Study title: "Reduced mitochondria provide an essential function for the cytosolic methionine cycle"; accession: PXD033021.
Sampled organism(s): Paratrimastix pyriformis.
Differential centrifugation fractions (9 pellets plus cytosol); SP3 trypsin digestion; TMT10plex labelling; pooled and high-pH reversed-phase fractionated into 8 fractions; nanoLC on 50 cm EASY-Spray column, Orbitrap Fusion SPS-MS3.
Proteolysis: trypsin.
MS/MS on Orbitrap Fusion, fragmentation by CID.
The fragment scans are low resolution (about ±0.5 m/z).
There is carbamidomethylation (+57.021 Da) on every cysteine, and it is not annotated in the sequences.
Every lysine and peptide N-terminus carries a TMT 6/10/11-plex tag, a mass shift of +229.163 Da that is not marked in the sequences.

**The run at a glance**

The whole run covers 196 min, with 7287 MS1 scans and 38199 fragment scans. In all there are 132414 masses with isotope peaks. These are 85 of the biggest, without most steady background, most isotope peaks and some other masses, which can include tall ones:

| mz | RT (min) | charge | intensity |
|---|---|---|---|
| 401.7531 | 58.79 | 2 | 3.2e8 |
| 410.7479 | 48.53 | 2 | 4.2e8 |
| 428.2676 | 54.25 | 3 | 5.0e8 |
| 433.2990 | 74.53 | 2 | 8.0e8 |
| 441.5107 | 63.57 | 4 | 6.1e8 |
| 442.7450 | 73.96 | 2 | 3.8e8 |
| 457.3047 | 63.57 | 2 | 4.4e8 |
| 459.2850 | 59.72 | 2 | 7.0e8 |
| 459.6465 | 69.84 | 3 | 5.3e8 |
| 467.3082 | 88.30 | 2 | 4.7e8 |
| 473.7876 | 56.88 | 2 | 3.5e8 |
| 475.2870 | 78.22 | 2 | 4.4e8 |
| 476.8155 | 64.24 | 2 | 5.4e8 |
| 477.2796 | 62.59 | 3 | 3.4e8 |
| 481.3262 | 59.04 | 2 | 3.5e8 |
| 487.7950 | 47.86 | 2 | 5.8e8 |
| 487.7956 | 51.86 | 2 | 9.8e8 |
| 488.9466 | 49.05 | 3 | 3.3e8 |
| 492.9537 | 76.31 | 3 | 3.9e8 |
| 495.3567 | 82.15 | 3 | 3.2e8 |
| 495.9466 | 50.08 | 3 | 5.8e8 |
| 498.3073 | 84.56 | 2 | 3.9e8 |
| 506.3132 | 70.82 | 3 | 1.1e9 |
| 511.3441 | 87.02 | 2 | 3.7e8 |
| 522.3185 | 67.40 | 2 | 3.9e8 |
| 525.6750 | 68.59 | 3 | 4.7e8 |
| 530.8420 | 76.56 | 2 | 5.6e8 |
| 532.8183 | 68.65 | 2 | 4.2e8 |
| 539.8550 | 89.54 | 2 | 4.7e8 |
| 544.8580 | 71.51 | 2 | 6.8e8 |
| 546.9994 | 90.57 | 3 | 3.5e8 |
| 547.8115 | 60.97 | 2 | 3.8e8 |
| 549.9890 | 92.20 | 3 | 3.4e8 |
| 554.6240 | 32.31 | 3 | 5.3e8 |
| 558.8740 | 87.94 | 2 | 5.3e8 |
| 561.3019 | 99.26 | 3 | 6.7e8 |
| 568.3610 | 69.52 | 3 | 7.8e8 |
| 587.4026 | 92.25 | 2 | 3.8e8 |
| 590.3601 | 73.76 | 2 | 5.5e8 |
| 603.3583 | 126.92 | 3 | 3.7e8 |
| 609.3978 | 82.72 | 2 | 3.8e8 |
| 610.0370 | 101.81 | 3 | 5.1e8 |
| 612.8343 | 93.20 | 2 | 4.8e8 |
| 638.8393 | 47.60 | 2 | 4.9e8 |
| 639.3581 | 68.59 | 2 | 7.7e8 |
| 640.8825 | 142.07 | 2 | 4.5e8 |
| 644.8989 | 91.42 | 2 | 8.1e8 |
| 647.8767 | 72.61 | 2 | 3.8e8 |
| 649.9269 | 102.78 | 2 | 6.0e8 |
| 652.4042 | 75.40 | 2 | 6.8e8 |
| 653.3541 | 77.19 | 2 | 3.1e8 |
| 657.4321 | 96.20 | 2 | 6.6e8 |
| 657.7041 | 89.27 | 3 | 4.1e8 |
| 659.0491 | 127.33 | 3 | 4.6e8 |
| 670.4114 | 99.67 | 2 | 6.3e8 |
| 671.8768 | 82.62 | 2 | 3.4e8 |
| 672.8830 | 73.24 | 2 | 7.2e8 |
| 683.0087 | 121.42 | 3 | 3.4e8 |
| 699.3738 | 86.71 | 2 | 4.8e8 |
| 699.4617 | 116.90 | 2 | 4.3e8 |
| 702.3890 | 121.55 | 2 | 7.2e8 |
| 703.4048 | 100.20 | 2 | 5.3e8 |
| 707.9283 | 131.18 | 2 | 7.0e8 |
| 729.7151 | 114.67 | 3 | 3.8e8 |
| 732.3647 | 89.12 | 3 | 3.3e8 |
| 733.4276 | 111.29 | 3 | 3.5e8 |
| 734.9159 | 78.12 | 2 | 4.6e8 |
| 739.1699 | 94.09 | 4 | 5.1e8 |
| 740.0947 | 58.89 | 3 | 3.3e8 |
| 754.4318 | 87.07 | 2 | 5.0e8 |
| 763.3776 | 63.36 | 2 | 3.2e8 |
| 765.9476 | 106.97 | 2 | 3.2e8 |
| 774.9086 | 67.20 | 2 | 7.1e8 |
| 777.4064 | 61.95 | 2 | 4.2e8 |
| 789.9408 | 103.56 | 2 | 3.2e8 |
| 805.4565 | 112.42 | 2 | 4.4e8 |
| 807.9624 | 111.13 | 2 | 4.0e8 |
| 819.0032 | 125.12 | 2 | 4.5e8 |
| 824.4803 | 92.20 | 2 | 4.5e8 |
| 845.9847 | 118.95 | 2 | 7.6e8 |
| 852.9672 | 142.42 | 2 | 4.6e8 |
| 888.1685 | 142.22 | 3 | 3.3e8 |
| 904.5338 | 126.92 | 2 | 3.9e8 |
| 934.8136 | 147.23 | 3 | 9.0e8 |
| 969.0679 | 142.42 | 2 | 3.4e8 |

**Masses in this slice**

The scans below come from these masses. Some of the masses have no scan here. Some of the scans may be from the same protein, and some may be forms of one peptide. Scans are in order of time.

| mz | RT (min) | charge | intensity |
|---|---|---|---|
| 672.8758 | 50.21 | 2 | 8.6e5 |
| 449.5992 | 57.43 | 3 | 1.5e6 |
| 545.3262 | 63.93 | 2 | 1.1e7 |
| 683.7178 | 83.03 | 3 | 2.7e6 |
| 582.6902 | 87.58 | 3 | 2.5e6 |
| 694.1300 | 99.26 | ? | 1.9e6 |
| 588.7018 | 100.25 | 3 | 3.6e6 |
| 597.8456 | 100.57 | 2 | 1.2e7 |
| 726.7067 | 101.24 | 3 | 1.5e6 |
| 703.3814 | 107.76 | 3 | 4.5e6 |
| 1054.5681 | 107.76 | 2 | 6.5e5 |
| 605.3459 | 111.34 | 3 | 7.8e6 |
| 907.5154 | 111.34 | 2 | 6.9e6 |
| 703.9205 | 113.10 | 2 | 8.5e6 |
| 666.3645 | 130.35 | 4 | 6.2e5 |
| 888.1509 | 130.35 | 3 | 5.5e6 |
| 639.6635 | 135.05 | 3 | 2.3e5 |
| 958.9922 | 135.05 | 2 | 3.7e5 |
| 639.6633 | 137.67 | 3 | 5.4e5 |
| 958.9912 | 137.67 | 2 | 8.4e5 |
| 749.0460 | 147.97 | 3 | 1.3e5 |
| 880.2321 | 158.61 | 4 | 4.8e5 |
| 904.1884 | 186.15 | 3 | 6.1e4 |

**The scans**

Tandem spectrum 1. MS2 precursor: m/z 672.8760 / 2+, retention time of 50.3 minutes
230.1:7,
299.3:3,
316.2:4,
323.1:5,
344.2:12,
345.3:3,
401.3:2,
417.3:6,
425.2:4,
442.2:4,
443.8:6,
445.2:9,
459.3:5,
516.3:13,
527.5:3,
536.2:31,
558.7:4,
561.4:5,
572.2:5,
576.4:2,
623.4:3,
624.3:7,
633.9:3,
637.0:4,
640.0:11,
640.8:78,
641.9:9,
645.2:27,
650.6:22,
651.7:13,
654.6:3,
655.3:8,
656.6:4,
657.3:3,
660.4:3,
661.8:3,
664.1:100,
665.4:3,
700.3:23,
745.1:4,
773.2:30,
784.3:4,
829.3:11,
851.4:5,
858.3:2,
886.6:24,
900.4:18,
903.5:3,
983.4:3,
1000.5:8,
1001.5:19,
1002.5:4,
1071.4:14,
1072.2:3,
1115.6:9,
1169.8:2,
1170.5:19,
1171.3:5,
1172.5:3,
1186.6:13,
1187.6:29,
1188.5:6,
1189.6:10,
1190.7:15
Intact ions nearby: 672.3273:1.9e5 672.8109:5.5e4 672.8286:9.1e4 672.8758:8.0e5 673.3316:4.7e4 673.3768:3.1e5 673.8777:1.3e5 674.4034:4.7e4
Peak labels: 459.3 is y4 | 572.2 is y5 | 700.3 is y6 | 829.3 is y7 | 900.4 is y8 | 1001.5 is y9 | 344.2 is b1 | 445.2 is b2 | 516.3 is b3 | 645.2 is b4 | 773.2 is b5 | 886.6 is b6 | 1000.5 is b7 | 1071.4 is b8 | 1170.5 is b9 | 316.2 is a1 | 417.3 is a2 | 664.1 is parent-H2O++ | 1002.5 is y9 M+1 | 1072.2 is b8 M+1
Proposed sequence: NTAEQINAVR
Chance of being right: 99%
Protein: SPFH domain/band 7 family protein (PAPYR_5091, A0ABQ8UII3)

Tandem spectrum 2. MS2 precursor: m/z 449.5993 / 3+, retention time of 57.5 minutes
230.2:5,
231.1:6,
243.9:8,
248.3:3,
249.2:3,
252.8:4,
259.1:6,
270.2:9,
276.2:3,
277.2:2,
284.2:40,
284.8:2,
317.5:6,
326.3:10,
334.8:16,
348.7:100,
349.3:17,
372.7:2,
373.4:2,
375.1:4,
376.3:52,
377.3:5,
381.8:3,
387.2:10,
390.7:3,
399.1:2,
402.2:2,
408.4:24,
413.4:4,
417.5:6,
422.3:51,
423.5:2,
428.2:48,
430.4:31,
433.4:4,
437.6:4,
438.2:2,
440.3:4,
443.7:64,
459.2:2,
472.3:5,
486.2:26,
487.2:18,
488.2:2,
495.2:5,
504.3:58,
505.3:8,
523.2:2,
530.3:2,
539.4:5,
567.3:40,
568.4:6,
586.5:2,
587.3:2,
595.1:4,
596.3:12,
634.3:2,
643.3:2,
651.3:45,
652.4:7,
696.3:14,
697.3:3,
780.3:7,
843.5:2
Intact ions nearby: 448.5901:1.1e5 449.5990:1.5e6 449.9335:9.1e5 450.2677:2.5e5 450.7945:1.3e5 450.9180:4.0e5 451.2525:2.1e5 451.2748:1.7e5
Peak labels: 376.3 is y1 | 504.3 is y2 | 651.3 is y3 | 326.3 is y3++ | 780.3 is y4 | 390.7 is y4++ | 430.4 is b2 | 567.3 is b3 | 284.2 is b3++ | 696.3 is b4 | 348.7 is b4++ | 422.3 is b5++ | 539.4 is a3 | 486.2 is b6++ or y2-H2O | 443.7 is parent-H2O+++ | 377.3 is y1 M+1 | 505.3 is y2 M+1 | 568.4 is b3 M+1 | 652.4 is y3 M+1 | 697.3 is b4 M+1
Proposed sequence: SLHEFQK
Chance of being right: 99%
Protein: 26S proteasome non-ATPase regulatory subunit 11 (PAPYR_1388, A0ABQ8UUI3)

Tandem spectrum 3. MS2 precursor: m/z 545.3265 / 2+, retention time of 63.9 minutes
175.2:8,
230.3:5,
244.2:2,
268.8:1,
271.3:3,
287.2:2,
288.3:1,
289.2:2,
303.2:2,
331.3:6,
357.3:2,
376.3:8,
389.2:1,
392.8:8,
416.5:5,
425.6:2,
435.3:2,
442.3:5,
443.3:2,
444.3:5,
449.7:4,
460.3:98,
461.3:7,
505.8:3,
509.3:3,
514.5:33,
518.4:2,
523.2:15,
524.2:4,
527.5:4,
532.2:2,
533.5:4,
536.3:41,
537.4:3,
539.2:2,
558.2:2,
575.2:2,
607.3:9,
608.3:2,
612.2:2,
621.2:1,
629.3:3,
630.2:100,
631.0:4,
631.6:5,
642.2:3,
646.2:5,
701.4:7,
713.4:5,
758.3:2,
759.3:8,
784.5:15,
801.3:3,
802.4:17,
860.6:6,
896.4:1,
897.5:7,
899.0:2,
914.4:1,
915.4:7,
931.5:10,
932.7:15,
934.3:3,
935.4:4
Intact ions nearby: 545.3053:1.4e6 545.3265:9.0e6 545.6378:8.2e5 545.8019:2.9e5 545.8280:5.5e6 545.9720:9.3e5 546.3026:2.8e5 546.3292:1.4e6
Peak labels: 175.2 is y1 | 389.2 is y3 | 460.3 is y4 | 575.2 is y5 | 646.2 is y6 | 759.3 is y7 | 331.3 is b1 | 444.3 is b2 | 630.2 is b4 | 701.4 is b5 | 802.4 is b6 | 915.4 is b7 | 442.3 is y4-H2O | 629.3 is y6-NH3 | 784.5 is b6-H2O | 897.5 is b7-H2O | 303.2 is a1 | 536.3 is parent-H2O++ | 461.3 is y4 M+1
Proposed sequence: TIADATIR
Chance of being right: 98%
Protein: SPFH domain/band 7 family protein (PAPYR_5091, A0ABQ8UII3)

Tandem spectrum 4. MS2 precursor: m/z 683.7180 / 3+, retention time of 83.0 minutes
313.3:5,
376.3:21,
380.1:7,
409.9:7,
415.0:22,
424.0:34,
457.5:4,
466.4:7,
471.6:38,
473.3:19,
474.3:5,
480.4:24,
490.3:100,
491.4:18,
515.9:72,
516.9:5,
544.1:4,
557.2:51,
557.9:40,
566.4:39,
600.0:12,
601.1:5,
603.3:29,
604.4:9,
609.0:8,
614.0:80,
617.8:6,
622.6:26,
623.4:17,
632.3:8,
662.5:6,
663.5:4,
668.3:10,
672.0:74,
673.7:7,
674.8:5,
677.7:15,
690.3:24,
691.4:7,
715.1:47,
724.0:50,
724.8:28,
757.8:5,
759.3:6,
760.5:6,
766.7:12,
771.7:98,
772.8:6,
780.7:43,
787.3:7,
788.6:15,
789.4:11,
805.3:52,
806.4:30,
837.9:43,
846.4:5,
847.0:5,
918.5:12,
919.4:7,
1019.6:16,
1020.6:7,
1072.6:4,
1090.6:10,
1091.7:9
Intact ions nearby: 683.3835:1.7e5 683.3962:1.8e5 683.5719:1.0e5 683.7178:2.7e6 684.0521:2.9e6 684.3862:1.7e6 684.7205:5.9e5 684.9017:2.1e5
Peak labels: 376.3 is y1 | 490.3 is y2 | 603.3 is y3 | 690.3 is y4 | 805.3 is y5 | 918.5 is y6 | 1019.6 is y7 | 1090.6 is y8 | 759.3 is b4 | 380.1 is b4++ | 846.4 is b5 | 424.0 is b5++ | 480.4 is b6++ | 515.9 is b7++ | 566.4 is b8++ | 724.0 is b11++ | 780.7 is b12++ | 837.9 is b13++ | 473.3 is y2-NH3 | 787.3 is y5-H2O | 614.0 is b9-H2O++ | 466.4 is a2 | 677.7 is parent-H2O+++ | 474.3 is y2-NH3 M+1 | 491.4 is y2 M+1 | 604.4 is y3 M+1 | 691.4 is y4 M+1 | 806.4 is y5 M+1 | 919.4 is y6 M+1 | 1020.6 is y7 M+1
Proposed sequence: TYQHSIATLDSLNK
Chance of being right: 99%
Protein: 26S proteasome non-ATPase regulatory subunit 11 (PAPYR_1388, A0ABQ8UUI3)

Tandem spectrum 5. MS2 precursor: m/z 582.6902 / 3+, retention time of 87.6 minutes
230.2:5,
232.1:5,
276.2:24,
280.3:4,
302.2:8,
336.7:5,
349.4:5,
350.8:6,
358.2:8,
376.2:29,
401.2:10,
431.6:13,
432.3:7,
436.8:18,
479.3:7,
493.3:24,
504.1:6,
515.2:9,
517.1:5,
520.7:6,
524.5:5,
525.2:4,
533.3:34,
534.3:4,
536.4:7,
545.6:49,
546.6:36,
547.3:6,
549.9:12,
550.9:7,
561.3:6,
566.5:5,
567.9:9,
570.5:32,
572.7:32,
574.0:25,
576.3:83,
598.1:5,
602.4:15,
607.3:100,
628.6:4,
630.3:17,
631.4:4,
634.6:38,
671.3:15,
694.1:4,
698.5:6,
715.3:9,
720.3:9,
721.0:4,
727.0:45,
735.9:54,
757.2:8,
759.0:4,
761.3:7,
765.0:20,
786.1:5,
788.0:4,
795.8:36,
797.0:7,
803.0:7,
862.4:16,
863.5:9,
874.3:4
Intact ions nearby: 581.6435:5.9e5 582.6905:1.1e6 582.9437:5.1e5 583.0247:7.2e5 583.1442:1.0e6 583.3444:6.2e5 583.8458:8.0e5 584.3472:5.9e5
Peak labels: 276.2 is y2 | 533.3 is y4 | 761.3 is y6 | 401.2 is b3++ | 436.8 is b4++ | 493.3 is b5++ | 549.9 is b6++ | 607.3 is b7++ | 671.3 is b8++ | 735.9 is b9++ | 630.3 is y5-H2O | 727.0 is b9-H2O++ | 534.3 is y4 M+1 | 631.4 is y5-H2O M+1
Proposed sequence: KLTAILDQETR
Chance of being right: 99%
Protein: 26S proteasome non-ATPase regulatory subunit 11 (PAPYR_1388, A0ABQ8UUI3)

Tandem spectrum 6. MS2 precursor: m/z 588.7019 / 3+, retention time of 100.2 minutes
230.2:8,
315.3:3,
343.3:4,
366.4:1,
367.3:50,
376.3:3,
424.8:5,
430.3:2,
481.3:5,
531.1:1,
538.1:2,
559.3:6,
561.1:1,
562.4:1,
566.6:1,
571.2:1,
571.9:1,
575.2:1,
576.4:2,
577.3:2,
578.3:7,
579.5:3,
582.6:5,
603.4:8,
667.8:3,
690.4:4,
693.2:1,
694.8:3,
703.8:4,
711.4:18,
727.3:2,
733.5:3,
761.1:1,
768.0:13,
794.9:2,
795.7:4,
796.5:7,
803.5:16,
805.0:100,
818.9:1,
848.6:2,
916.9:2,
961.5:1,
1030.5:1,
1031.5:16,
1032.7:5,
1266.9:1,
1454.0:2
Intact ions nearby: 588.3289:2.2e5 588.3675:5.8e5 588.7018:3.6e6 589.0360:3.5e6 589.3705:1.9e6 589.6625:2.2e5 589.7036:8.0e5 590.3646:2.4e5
Peak labels: 376.3 is y1 | 733.5 is y2 | 367.3 is y2++ | 848.6 is y3 | 424.8 is y3++ | 481.3 is y4++ | 538.1 is y5++ | 603.4 is y6++ | 667.8 is y7++ | 711.4 is y8++ | 343.3 is b1 | 430.3 is b2 | 559.3 is b3 | 690.4 is b4 | 803.5 is b5 | 1031.5 is b7 | 694.8 is b8++ | 315.3 is a1 | 1032.7 is b7 M+1
Proposed sequence: LSEMILDKK
Chance of being right: 99%
Protein: 26S proteasome non-ATPase regulatory subunit 11 (PAPYR_1388, A0ABQ8UUI3)

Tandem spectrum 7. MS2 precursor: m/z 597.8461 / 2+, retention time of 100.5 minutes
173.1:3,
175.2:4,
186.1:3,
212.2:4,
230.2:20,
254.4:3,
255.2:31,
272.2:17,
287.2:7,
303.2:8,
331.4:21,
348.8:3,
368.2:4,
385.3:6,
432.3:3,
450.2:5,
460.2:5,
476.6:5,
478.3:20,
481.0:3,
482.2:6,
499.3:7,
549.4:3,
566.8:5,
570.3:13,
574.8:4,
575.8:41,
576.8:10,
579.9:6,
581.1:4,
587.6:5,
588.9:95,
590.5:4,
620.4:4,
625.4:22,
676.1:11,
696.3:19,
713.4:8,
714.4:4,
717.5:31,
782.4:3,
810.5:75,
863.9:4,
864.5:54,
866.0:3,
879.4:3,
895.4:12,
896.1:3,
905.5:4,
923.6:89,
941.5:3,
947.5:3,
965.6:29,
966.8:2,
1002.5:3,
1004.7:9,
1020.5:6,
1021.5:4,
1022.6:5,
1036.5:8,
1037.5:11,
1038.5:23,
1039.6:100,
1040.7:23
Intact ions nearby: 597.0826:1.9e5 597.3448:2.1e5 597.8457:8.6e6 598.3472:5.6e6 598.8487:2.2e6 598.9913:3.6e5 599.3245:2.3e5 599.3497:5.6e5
Peak labels: 175.2 is y1 | 272.2 is y2 | 385.3 is y3 | 499.3 is y4 | 570.3 is y5 | 717.5 is y6 | 864.5 is y7 | 331.4 is b1 | 478.3 is b2 | 625.4 is b3 | 696.3 is b4 | 810.5 is b5 | 923.6 is b6 | 1020.5 is b7 | 255.2 is y2-NH3 | 368.2 is y3-NH3 | 460.2 is b2-H2O | 905.5 is b6-H2O | 1002.5 is b7-H2O | 303.2 is a1 | 450.2 is a2 | 588.9 is parent-H2O++ | 1021.5 is b7 M+1
Proposed sequence: TFFANLPR
Chance of being right: 99%
Protein: 26S proteasome non-ATPase regulatory subunit 11 (PAPYR_1388, A0ABQ8UUI3)

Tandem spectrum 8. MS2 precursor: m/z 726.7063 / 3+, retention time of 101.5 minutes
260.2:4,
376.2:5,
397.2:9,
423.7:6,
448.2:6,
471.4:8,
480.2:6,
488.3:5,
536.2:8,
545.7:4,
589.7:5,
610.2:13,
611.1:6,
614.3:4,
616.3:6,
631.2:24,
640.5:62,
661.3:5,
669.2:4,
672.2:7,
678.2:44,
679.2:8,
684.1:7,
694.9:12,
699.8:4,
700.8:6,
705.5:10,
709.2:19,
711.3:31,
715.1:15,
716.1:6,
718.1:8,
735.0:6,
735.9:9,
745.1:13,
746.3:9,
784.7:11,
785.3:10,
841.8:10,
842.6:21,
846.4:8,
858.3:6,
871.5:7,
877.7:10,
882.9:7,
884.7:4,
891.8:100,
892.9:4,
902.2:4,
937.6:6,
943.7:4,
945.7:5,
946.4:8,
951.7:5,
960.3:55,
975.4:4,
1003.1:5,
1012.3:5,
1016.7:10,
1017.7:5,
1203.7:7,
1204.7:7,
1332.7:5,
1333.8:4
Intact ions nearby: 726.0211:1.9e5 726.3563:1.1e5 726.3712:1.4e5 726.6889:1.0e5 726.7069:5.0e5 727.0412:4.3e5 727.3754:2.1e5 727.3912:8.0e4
Peak labels: 260.2 is y2 | 397.2 is y3 | 709.2 is y6 | 846.4 is y7 | 423.7 is y7++ | 975.4 is y8 | 488.3 is y8++ | 545.7 is y9++ | 448.2 is b2 | 616.3 is b4 | 745.1 is b5 | 858.3 is b6 | 1332.7 is b10 | 784.7 is b12++ | 841.8 is b13++ | 891.8 is b14++ | 960.3 is b15++ | 640.5 is b15+++ | 1016.7 is b16++ | 678.2 is b16+++ | 610.2 is y5 or y10++ | 1333.8 is b10 M+1
Proposed sequence: AFPAELTEDEHVNVHLQ
Chance of being right: 99%
Protein: 26S proteasome non-ATPase regulatory subunit 11 (PAPYR_1388, A0ABQ8UUI3)

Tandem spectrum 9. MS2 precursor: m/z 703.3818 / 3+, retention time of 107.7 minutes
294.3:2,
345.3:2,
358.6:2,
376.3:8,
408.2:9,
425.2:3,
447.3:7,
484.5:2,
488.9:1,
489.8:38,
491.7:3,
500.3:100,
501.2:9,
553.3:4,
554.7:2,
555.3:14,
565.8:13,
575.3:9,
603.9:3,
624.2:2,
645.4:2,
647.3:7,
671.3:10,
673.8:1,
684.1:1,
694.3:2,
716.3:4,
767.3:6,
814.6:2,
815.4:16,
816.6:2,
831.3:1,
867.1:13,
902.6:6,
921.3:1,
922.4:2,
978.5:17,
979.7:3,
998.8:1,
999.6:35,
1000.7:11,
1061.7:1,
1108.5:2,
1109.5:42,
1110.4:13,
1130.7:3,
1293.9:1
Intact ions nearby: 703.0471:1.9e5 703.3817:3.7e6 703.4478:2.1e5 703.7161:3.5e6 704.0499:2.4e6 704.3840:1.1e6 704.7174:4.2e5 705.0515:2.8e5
Peak labels: 376.3 is y1 | 447.3 is y2 | 575.3 is y3 | 902.6 is y6 | 999.6 is y7 | 500.3 is y7++ | 1130.7 is y8 | 565.8 is y8++ | 647.3 is y9++ | 645.4 is b4 | 716.3 is b5 | 358.6 is b5++ | 815.4 is b6 | 408.2 is b6++ | 978.5 is b7 | 489.8 is b7++ | 1109.5 is b8 | 555.3 is b8++ | 603.9 is b9++ | 767.3 is b12++ | 867.1 is b14++ | 816.6 is b6 M+1 | 979.7 is b7 M+1 | 1000.7 is y7 M+1 | 1110.4 is b8 M+1
Proposed sequence: TEANAVYMPPVMQAK
Chance of being right: 99%
Protein: 26S proteasome non-ATPase regulatory subunit 11 (PAPYR_1388, A0ABQ8UUI3)

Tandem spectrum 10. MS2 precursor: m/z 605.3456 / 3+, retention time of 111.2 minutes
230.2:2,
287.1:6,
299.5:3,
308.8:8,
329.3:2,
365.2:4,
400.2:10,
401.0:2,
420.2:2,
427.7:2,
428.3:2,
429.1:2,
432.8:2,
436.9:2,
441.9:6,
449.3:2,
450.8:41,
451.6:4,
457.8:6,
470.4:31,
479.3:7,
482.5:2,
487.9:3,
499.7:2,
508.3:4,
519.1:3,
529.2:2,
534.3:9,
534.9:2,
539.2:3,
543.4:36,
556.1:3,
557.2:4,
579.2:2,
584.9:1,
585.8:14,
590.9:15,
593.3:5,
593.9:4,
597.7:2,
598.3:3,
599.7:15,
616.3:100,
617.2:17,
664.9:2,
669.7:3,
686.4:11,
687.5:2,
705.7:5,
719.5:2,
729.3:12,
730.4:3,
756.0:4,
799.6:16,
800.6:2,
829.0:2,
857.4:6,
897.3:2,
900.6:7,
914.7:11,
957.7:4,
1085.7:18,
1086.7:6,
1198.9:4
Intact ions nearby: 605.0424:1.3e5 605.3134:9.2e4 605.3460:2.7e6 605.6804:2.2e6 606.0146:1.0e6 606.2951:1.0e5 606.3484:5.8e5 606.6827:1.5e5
Peak labels: 616.3 is y5 | 308.8 is y5++ | 729.3 is y6 | 365.2 is y6++ | 857.4 is y7 | 914.7 is y8 | 457.8 is y8++ | 508.3 is y9++ | 799.6 is b5 | 400.2 is b5++ | 900.6 is b6 | 450.8 is b6++ | 479.3 is b7++ | 1085.7 is b8 | 543.4 is b8++ | 756.0 is b12++ | 287.1 is y2-NH3 | 598.3 is y5-H2O | 470.4 is b7-H2O++ | 534.3 is b8-H2O++ | 590.9 is b9-H2O++ | 617.2 is y5 M+1 | 730.4 is y6 M+1 | 800.6 is b5 M+1 | 1086.7 is b8 M+1
Proposed sequence: TLIELTGQIPNTER
Chance of being right: 99%
Protein: 26S proteasome non-ATPase regulatory subunit 11 (PAPYR_1388, A0ABQ8UUI3)

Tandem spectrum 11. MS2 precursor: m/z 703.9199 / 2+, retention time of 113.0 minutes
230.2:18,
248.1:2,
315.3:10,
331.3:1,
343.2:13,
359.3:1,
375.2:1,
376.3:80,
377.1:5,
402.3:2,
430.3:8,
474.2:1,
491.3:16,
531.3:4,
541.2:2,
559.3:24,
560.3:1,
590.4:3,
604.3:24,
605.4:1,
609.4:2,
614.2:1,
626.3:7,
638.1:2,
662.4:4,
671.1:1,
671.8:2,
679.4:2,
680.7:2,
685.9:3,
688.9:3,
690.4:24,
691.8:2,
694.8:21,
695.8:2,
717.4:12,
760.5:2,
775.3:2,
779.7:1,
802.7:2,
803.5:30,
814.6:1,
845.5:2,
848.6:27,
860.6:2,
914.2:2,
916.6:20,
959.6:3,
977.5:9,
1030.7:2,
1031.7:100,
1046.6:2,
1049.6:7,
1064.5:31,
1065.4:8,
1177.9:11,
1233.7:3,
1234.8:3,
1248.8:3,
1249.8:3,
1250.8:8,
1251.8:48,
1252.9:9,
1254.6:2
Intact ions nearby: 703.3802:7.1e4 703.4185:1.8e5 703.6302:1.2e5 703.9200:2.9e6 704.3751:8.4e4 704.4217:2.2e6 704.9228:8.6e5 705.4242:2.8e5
Relative to scan 6, the neutral mass is about 357.26 Da lighter. Recurring here: that scan's b1, b2, b3, b4, b5, b7 and y1. Moved by the same mass: that scan's y3 to 491.3 (y2 here).
Peak labels: 376.3 is y1 | 491.3 is y2 | 604.3 is y3 | 717.4 is y4 | 848.6 is y5 | 977.5 is y6 | 1064.5 is y7 | 343.2 is b1 | 430.3 is b2 | 559.3 is b3 | 690.4 is b4 | 803.5 is b5 | 916.6 is b6 | 1031.7 is b7 | 959.6 is y6-H2O | 315.3 is a1 | 402.3 is a2 | 531.3 is a3 | 662.4 is a4 | 694.8 is parent-H2O++ | 377.1 is y1 M+1 | 560.3 is b3 M+1 | 605.4 is y3 M+1 | 1065.4 is y7 M+1
Proposed sequence: LSEMILDK
Chance of being right: 99%
Protein: 26S proteasome non-ATPase regulatory subunit 11 (PAPYR_1388, A0ABQ8UUI3)

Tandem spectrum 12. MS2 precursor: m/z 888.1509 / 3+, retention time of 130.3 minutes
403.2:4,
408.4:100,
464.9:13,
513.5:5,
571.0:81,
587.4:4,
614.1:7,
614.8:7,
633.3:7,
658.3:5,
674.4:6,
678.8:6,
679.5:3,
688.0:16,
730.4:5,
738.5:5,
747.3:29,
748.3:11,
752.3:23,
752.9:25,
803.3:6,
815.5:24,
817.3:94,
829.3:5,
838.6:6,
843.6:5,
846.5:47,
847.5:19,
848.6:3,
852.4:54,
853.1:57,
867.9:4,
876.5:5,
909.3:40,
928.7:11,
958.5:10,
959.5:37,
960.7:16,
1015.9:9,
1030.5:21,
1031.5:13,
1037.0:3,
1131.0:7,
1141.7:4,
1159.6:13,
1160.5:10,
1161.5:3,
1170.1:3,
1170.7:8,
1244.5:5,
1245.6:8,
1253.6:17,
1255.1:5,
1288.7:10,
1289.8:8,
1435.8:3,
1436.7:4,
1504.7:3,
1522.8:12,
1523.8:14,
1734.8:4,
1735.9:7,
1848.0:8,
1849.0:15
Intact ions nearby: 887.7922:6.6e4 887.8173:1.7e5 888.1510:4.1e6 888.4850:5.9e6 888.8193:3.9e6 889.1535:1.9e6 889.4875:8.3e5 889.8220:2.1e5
Peak labels: 403.2 is y3 | 633.3 is y5 | 747.3 is y6 | 846.5 is y7 | 959.5 is y8 | 1030.5 is y9 | 1159.6 is y10 | 1288.7 is y11 | 1435.8 is y12 | 1522.8 is y13 | 1734.8 is y15 | 867.9 is y15++ | 1848.0 is y16 | 587.4 is b1 | 815.5 is b3 | 408.4 is b3++ | 928.7 is b4 | 464.9 is b4++ | 513.5 is b5++ | 571.0 is b6++ | 688.0 is b8++ | 752.3 is b9++ | 817.3 is b10++ | 852.4 is b11++ | 909.3 is b12++ | 958.5 is b13++ | 1015.9 is b14++ | 1504.7 is y13-H2O | 843.6 is b11-H2O++ | 748.3 is y6 M+1 | 847.5 is y7 M+1 | 1031.5 is y9 M+1 | 1160.5 is y10 M+1 | 1289.8 is y11 M+1 | 1436.7 is y12 M+1 | 1523.8 is y13 M+1
Proposed sequence: KIDLPDSFEEAIVNTEVER
Chance of being right: 99%
Protein: SPFH domain/band 7 family protein (PAPYR_5091, A0ABQ8UII3)

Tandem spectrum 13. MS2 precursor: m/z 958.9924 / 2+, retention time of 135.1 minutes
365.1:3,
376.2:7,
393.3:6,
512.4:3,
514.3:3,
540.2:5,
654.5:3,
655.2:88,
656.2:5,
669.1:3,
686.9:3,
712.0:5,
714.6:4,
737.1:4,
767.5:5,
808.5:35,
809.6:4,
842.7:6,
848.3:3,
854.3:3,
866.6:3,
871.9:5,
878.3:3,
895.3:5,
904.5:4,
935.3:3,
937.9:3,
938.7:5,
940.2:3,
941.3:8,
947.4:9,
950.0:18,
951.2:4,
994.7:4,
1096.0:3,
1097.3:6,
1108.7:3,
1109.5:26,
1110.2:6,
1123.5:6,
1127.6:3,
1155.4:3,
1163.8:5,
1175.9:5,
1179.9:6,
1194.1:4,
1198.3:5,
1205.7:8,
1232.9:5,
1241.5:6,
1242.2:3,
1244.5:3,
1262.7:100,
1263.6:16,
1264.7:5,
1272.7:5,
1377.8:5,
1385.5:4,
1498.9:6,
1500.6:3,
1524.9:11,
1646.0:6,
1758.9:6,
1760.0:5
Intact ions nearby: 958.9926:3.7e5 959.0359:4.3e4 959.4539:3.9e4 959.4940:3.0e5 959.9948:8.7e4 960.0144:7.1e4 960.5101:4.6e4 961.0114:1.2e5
Peak labels: 808.5 is y6 | 1108.7 is y9 | 1205.7 is y10 | 1262.7 is y11 | 1377.8 is y12 | 1524.9 is y13 | 393.3 is b1 | 540.2 is b2 | 655.2 is b3 | 866.6 is b6 | 994.7 is b7 | 1109.5 is b8 | 1272.7 is b9 | 1498.9 is b11 | 1646.0 is b12 | 514.3 is y4-H2O | 848.3 is b6-H2O | 512.4 is a2 | 950.0 is parent-H2O++ | 656.2 is b3 M+1 | 1263.6 is y11 M+1
Proposed sequence: YFN(deam)GPGQDYLLFPR
Chance of being right: 99%
Protein: SPFH domain/band 7 family protein (PAPYR_5091, A0ABQ8UII3)

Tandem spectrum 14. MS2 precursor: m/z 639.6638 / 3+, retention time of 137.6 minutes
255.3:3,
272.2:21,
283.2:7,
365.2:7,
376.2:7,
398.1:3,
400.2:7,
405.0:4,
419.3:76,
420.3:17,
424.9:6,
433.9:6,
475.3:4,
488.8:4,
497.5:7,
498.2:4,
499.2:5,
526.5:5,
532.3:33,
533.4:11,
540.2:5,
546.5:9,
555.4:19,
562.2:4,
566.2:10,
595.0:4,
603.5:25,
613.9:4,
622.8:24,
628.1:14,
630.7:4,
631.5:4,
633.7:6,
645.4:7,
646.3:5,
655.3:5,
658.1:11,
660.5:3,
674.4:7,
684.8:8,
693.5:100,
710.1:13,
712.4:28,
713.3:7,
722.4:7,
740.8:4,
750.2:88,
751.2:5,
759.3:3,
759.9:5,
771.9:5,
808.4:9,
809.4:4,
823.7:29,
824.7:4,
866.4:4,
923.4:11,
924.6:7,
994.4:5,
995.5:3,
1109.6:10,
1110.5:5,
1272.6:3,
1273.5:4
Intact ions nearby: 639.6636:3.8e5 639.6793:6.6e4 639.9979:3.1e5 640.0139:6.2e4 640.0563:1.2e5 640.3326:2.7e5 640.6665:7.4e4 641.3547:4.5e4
The same neutral mass as scan 13, at another charge, but 3 min later. The peaks in common include that scan's b2, b3, b6, b7, b8, b9 and y6.
Peak labels: 272.2 is y2 | 419.3 is y3 | 532.3 is y4 | 645.4 is y5 | 808.4 is y6 | 923.4 is y7 | 526.5 is y8++ | 603.5 is y10++ | 540.2 is b2 | 655.3 is b3 | 712.4 is b4 | 866.4 is b6 | 994.4 is b7 | 1109.6 is b8 | 555.4 is b8++ | 1272.6 is b9 | 693.5 is b10++ | 750.2 is b11++ | 823.7 is b12++ | 622.8 is y11-H2O++ | 488.8 is b7-H2O++ | 740.8 is b11-H2O++ | 365.2 is a1 | 546.5 is b8-H2O++ or y9-NH3++ | 684.8 is b10-H2O++ or b10-NH3++ | 420.3 is y3 M+1 | 533.4 is y4 M+1 | 713.3 is b4 M+1 | 924.6 is y7 M+1 | 995.5 is b7 M+1 | 1110.5 is b8 M+1
Proposed sequence: YFN(deam)GPGQDYLLFPR
Chance of being right: 98%
Protein: SPFH domain/band 7 family protein (PAPYR_5091, A0ABQ8UII3)

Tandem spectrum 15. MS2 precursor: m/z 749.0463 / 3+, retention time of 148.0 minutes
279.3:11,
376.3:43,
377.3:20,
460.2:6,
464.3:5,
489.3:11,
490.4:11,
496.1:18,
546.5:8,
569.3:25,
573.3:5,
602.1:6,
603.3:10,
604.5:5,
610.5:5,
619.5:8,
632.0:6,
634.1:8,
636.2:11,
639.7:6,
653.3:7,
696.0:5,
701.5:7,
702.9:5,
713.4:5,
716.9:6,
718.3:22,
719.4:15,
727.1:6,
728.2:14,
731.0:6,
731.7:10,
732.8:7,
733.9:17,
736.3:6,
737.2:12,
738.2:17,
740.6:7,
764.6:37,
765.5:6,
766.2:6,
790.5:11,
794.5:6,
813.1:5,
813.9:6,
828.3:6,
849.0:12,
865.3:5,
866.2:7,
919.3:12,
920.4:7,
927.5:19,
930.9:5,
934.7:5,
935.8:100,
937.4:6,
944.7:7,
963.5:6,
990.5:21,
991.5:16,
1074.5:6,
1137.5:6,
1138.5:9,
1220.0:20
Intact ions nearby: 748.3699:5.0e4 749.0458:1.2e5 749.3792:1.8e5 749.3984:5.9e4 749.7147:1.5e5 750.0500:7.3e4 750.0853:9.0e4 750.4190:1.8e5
Peak labels: 376.3 is y1 | 489.3 is y2 | 603.3 is y3 | 718.3 is y4 | 490.4 is y6++ | 728.2 is y10++ | 790.5 is b4 | 919.3 is b5 | 990.5 is b6 | 1137.5 is b7 | 569.3 is b7++ | 764.6 is b10++ | 935.8 is b13++ | 619.5 is y8-H2O++ | 604.5 is y3 M+1 | 920.4 is b5 M+1 | 991.5 is b6 M+1
Proposed sequence: SYFYEAFENFDNLK
Chance of being right: 99%
Protein: 26S proteasome non-ATPase regulatory subunit 11 (PAPYR_1388, A0ABQ8UUI3)

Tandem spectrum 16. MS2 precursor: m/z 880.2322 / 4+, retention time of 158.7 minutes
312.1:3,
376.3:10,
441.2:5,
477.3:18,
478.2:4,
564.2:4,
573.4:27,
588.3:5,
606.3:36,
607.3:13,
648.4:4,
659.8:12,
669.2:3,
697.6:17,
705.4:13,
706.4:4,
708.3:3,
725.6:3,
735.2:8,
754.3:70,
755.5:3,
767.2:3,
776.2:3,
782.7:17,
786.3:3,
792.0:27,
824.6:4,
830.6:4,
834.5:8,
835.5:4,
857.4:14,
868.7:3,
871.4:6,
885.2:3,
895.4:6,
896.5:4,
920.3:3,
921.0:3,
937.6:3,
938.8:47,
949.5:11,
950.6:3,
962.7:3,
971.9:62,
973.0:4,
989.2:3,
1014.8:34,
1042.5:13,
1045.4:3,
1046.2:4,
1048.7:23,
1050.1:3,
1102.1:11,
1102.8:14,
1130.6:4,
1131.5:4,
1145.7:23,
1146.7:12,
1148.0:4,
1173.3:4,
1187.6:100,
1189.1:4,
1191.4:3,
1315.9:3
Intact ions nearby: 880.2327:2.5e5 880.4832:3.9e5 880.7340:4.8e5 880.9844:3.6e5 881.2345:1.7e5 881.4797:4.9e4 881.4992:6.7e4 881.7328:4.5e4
Peak labels: 376.3 is y1 | 477.3 is y2 | 606.3 is y3 | 705.4 is y4 | 834.5 is y5 | 949.5 is y6 | 1048.7 is y7 | 1145.7 is y8 | 573.4 is y8++ | 1315.9 is y10 | 989.2 is b15++ | 659.8 is b15+++ | 697.6 is b16+++ | 1102.1 is b17++ | 1130.6 is b18++ | 754.3 is b18+++ | 1187.6 is b19++ | 792.0 is b19+++ | 857.4 is b21+++ | 938.8 is b23+++ | 971.9 is b24+++ | 1014.8 is b25+++ | 478.2 is y2 M+1 | 607.3 is y3 M+1 | 706.4 is y4 M+1 | 950.6 is y6 M+1 | 1146.7 is y8 M+1
Proposed sequence: IIEPFSCVEIDHVAHLIGLPVDEVETK
Chance of being right: 99%
Protein: 26S proteasome non-ATPase regulatory subunit 11 (PAPYR_1388, A0ABQ8UUI3)

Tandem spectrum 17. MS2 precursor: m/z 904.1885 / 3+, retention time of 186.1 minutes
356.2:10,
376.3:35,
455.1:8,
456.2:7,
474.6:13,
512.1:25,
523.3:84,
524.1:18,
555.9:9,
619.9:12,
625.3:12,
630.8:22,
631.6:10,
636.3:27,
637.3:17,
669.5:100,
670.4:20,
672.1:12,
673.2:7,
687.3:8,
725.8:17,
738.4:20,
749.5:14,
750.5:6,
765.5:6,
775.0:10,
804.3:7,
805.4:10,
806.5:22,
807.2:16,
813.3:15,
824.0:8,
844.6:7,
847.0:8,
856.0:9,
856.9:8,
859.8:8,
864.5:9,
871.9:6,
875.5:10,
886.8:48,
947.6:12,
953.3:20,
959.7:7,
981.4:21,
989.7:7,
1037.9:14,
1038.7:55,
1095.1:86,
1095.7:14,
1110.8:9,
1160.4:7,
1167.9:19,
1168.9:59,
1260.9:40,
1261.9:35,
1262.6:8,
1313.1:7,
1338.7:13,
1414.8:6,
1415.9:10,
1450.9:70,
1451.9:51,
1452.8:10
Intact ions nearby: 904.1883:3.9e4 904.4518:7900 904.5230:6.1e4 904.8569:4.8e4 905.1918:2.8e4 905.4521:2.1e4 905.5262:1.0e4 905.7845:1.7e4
Peak labels: 376.3 is y1 | 523.3 is y2 | 636.3 is y3 | 749.5 is y4 | 806.5 is y5 | 1260.9 is y9 | 630.8 is y9++ | 687.3 is y10++ | 947.6 is b6 | 1110.8 is b7 | 555.9 is b7++ | 619.9 is b8++ | 669.5 is b9++ | 1450.9 is b10 | 725.8 is b10++ | 953.3 is b14++ | 981.4 is b15++ | 1095.1 is b17++ | 765.5 is b11-H2O++ | 524.1 is y2 M+1 | 750.5 is y4 M+1 | 1261.9 is y9 M+1 | 1451.9 is b10 M+1
Proposed sequence: LDITFQYQVIPEEVGLLFK
Chance of being right: 99%
Protein: SPFH domain/band 7 family protein (PAPYR_5091, A0ABQ8UII3)

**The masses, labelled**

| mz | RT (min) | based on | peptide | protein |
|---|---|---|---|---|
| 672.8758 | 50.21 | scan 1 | NTAEQINAVR | SPFH domain/band 7 family protein (A0ABQ8UII3) |
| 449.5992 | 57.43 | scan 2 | SLHEFQK | 26S proteasome non-ATPase regulatory subunit 11 (A0ABQ8UUI3) |
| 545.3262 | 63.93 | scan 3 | TIADATIR | SPFH domain/band 7 family protein (A0ABQ8UII3) |
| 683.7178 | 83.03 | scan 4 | TYQHSIATLDSLNK | 26S proteasome non-ATPase regulatory subunit 11 (A0ABQ8UUI3) |
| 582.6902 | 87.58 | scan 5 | KLTAILDQETR | 26S proteasome non-ATPase regulatory subunit 11 (A0ABQ8UUI3) |
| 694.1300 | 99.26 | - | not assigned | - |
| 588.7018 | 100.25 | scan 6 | LSEMILDKK | 26S proteasome non-ATPase regulatory subunit 11 (A0ABQ8UUI3) |
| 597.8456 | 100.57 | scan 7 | TFFANLPR | 26S proteasome non-ATPase regulatory subunit 11 (A0ABQ8UUI3) |
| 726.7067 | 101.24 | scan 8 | AFPAELTEDEHVNVHLQ | 26S proteasome non-ATPase regulatory subunit 11 (A0ABQ8UUI3) |
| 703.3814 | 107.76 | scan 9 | TEANAVYMPPVMQAK | 26S proteasome non-ATPase regulatory subunit 11 (A0ABQ8UUI3) |
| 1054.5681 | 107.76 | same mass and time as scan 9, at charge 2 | TEANAVYMPPVMQAK | 26S proteasome non-ATPase regulatory subunit 11 (A0ABQ8UUI3) |
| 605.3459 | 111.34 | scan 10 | TLIELTGQIPNTER | 26S proteasome non-ATPase regulatory subunit 11 (A0ABQ8UUI3) |
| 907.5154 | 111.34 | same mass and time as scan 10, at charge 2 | TLIELTGQIPNTER | 26S proteasome non-ATPase regulatory subunit 11 (A0ABQ8UUI3) |
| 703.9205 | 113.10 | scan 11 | LSEMILDK | 26S proteasome non-ATPase regulatory subunit 11 (A0ABQ8UUI3) |
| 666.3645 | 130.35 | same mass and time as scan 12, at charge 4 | KIDLPDSFEEAIVNTEVER | SPFH domain/band 7 family protein (A0ABQ8UII3) |
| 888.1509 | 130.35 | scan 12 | KIDLPDSFEEAIVNTEVER | SPFH domain/band 7 family protein (A0ABQ8UII3) |
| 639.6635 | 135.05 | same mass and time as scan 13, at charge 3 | YFN(deam)GPGQDYLLFPR | SPFH domain/band 7 family protein (A0ABQ8UII3) |
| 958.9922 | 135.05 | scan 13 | YFN(deam)GPGQDYLLFPR | SPFH domain/band 7 family protein (A0ABQ8UII3) |
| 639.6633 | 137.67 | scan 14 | YFN(deam)GPGQDYLLFPR | SPFH domain/band 7 family protein (A0ABQ8UII3) |
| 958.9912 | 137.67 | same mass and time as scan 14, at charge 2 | YFN(deam)GPGQDYLLFPR | SPFH domain/band 7 family protein (A0ABQ8UII3) |
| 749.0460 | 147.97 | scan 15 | SYFYEAFENFDNLK | 26S proteasome non-ATPase regulatory subunit 11 (A0ABQ8UUI3) |
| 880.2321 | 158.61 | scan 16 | IIEPFSCVEIDHVAHLIGLPVDEVETK | 26S proteasome non-ATPase regulatory subunit 11 (A0ABQ8UUI3) |
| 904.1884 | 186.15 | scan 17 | LDITFQYQVIPEEVGLLFK | SPFH domain/band 7 family protein (A0ABQ8UII3) |

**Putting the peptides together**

- Scans 1, 3, 12, 13, 14 and 17: 5 peptides of SPFH domain/band 7 family protein (PAPYR_5091, A0ABQ8UII3). These scans cover residues 350-359, 485-498, 523-541, 553-560 and 604-622 of its 729 residues.
- Scans 2, 4, 5, 6, 7, 8, 9, 10, 11, 15 and 16: 11 peptides of 26S proteasome non-ATPase regulatory subunit 11 (PAPYR_1388, A0ABQ8UUI3). These scans cover residues 40-47, 56-69, 160-174, 194-207, 262-268, 272-288, 302-347 and 360-373 of its 386 residues.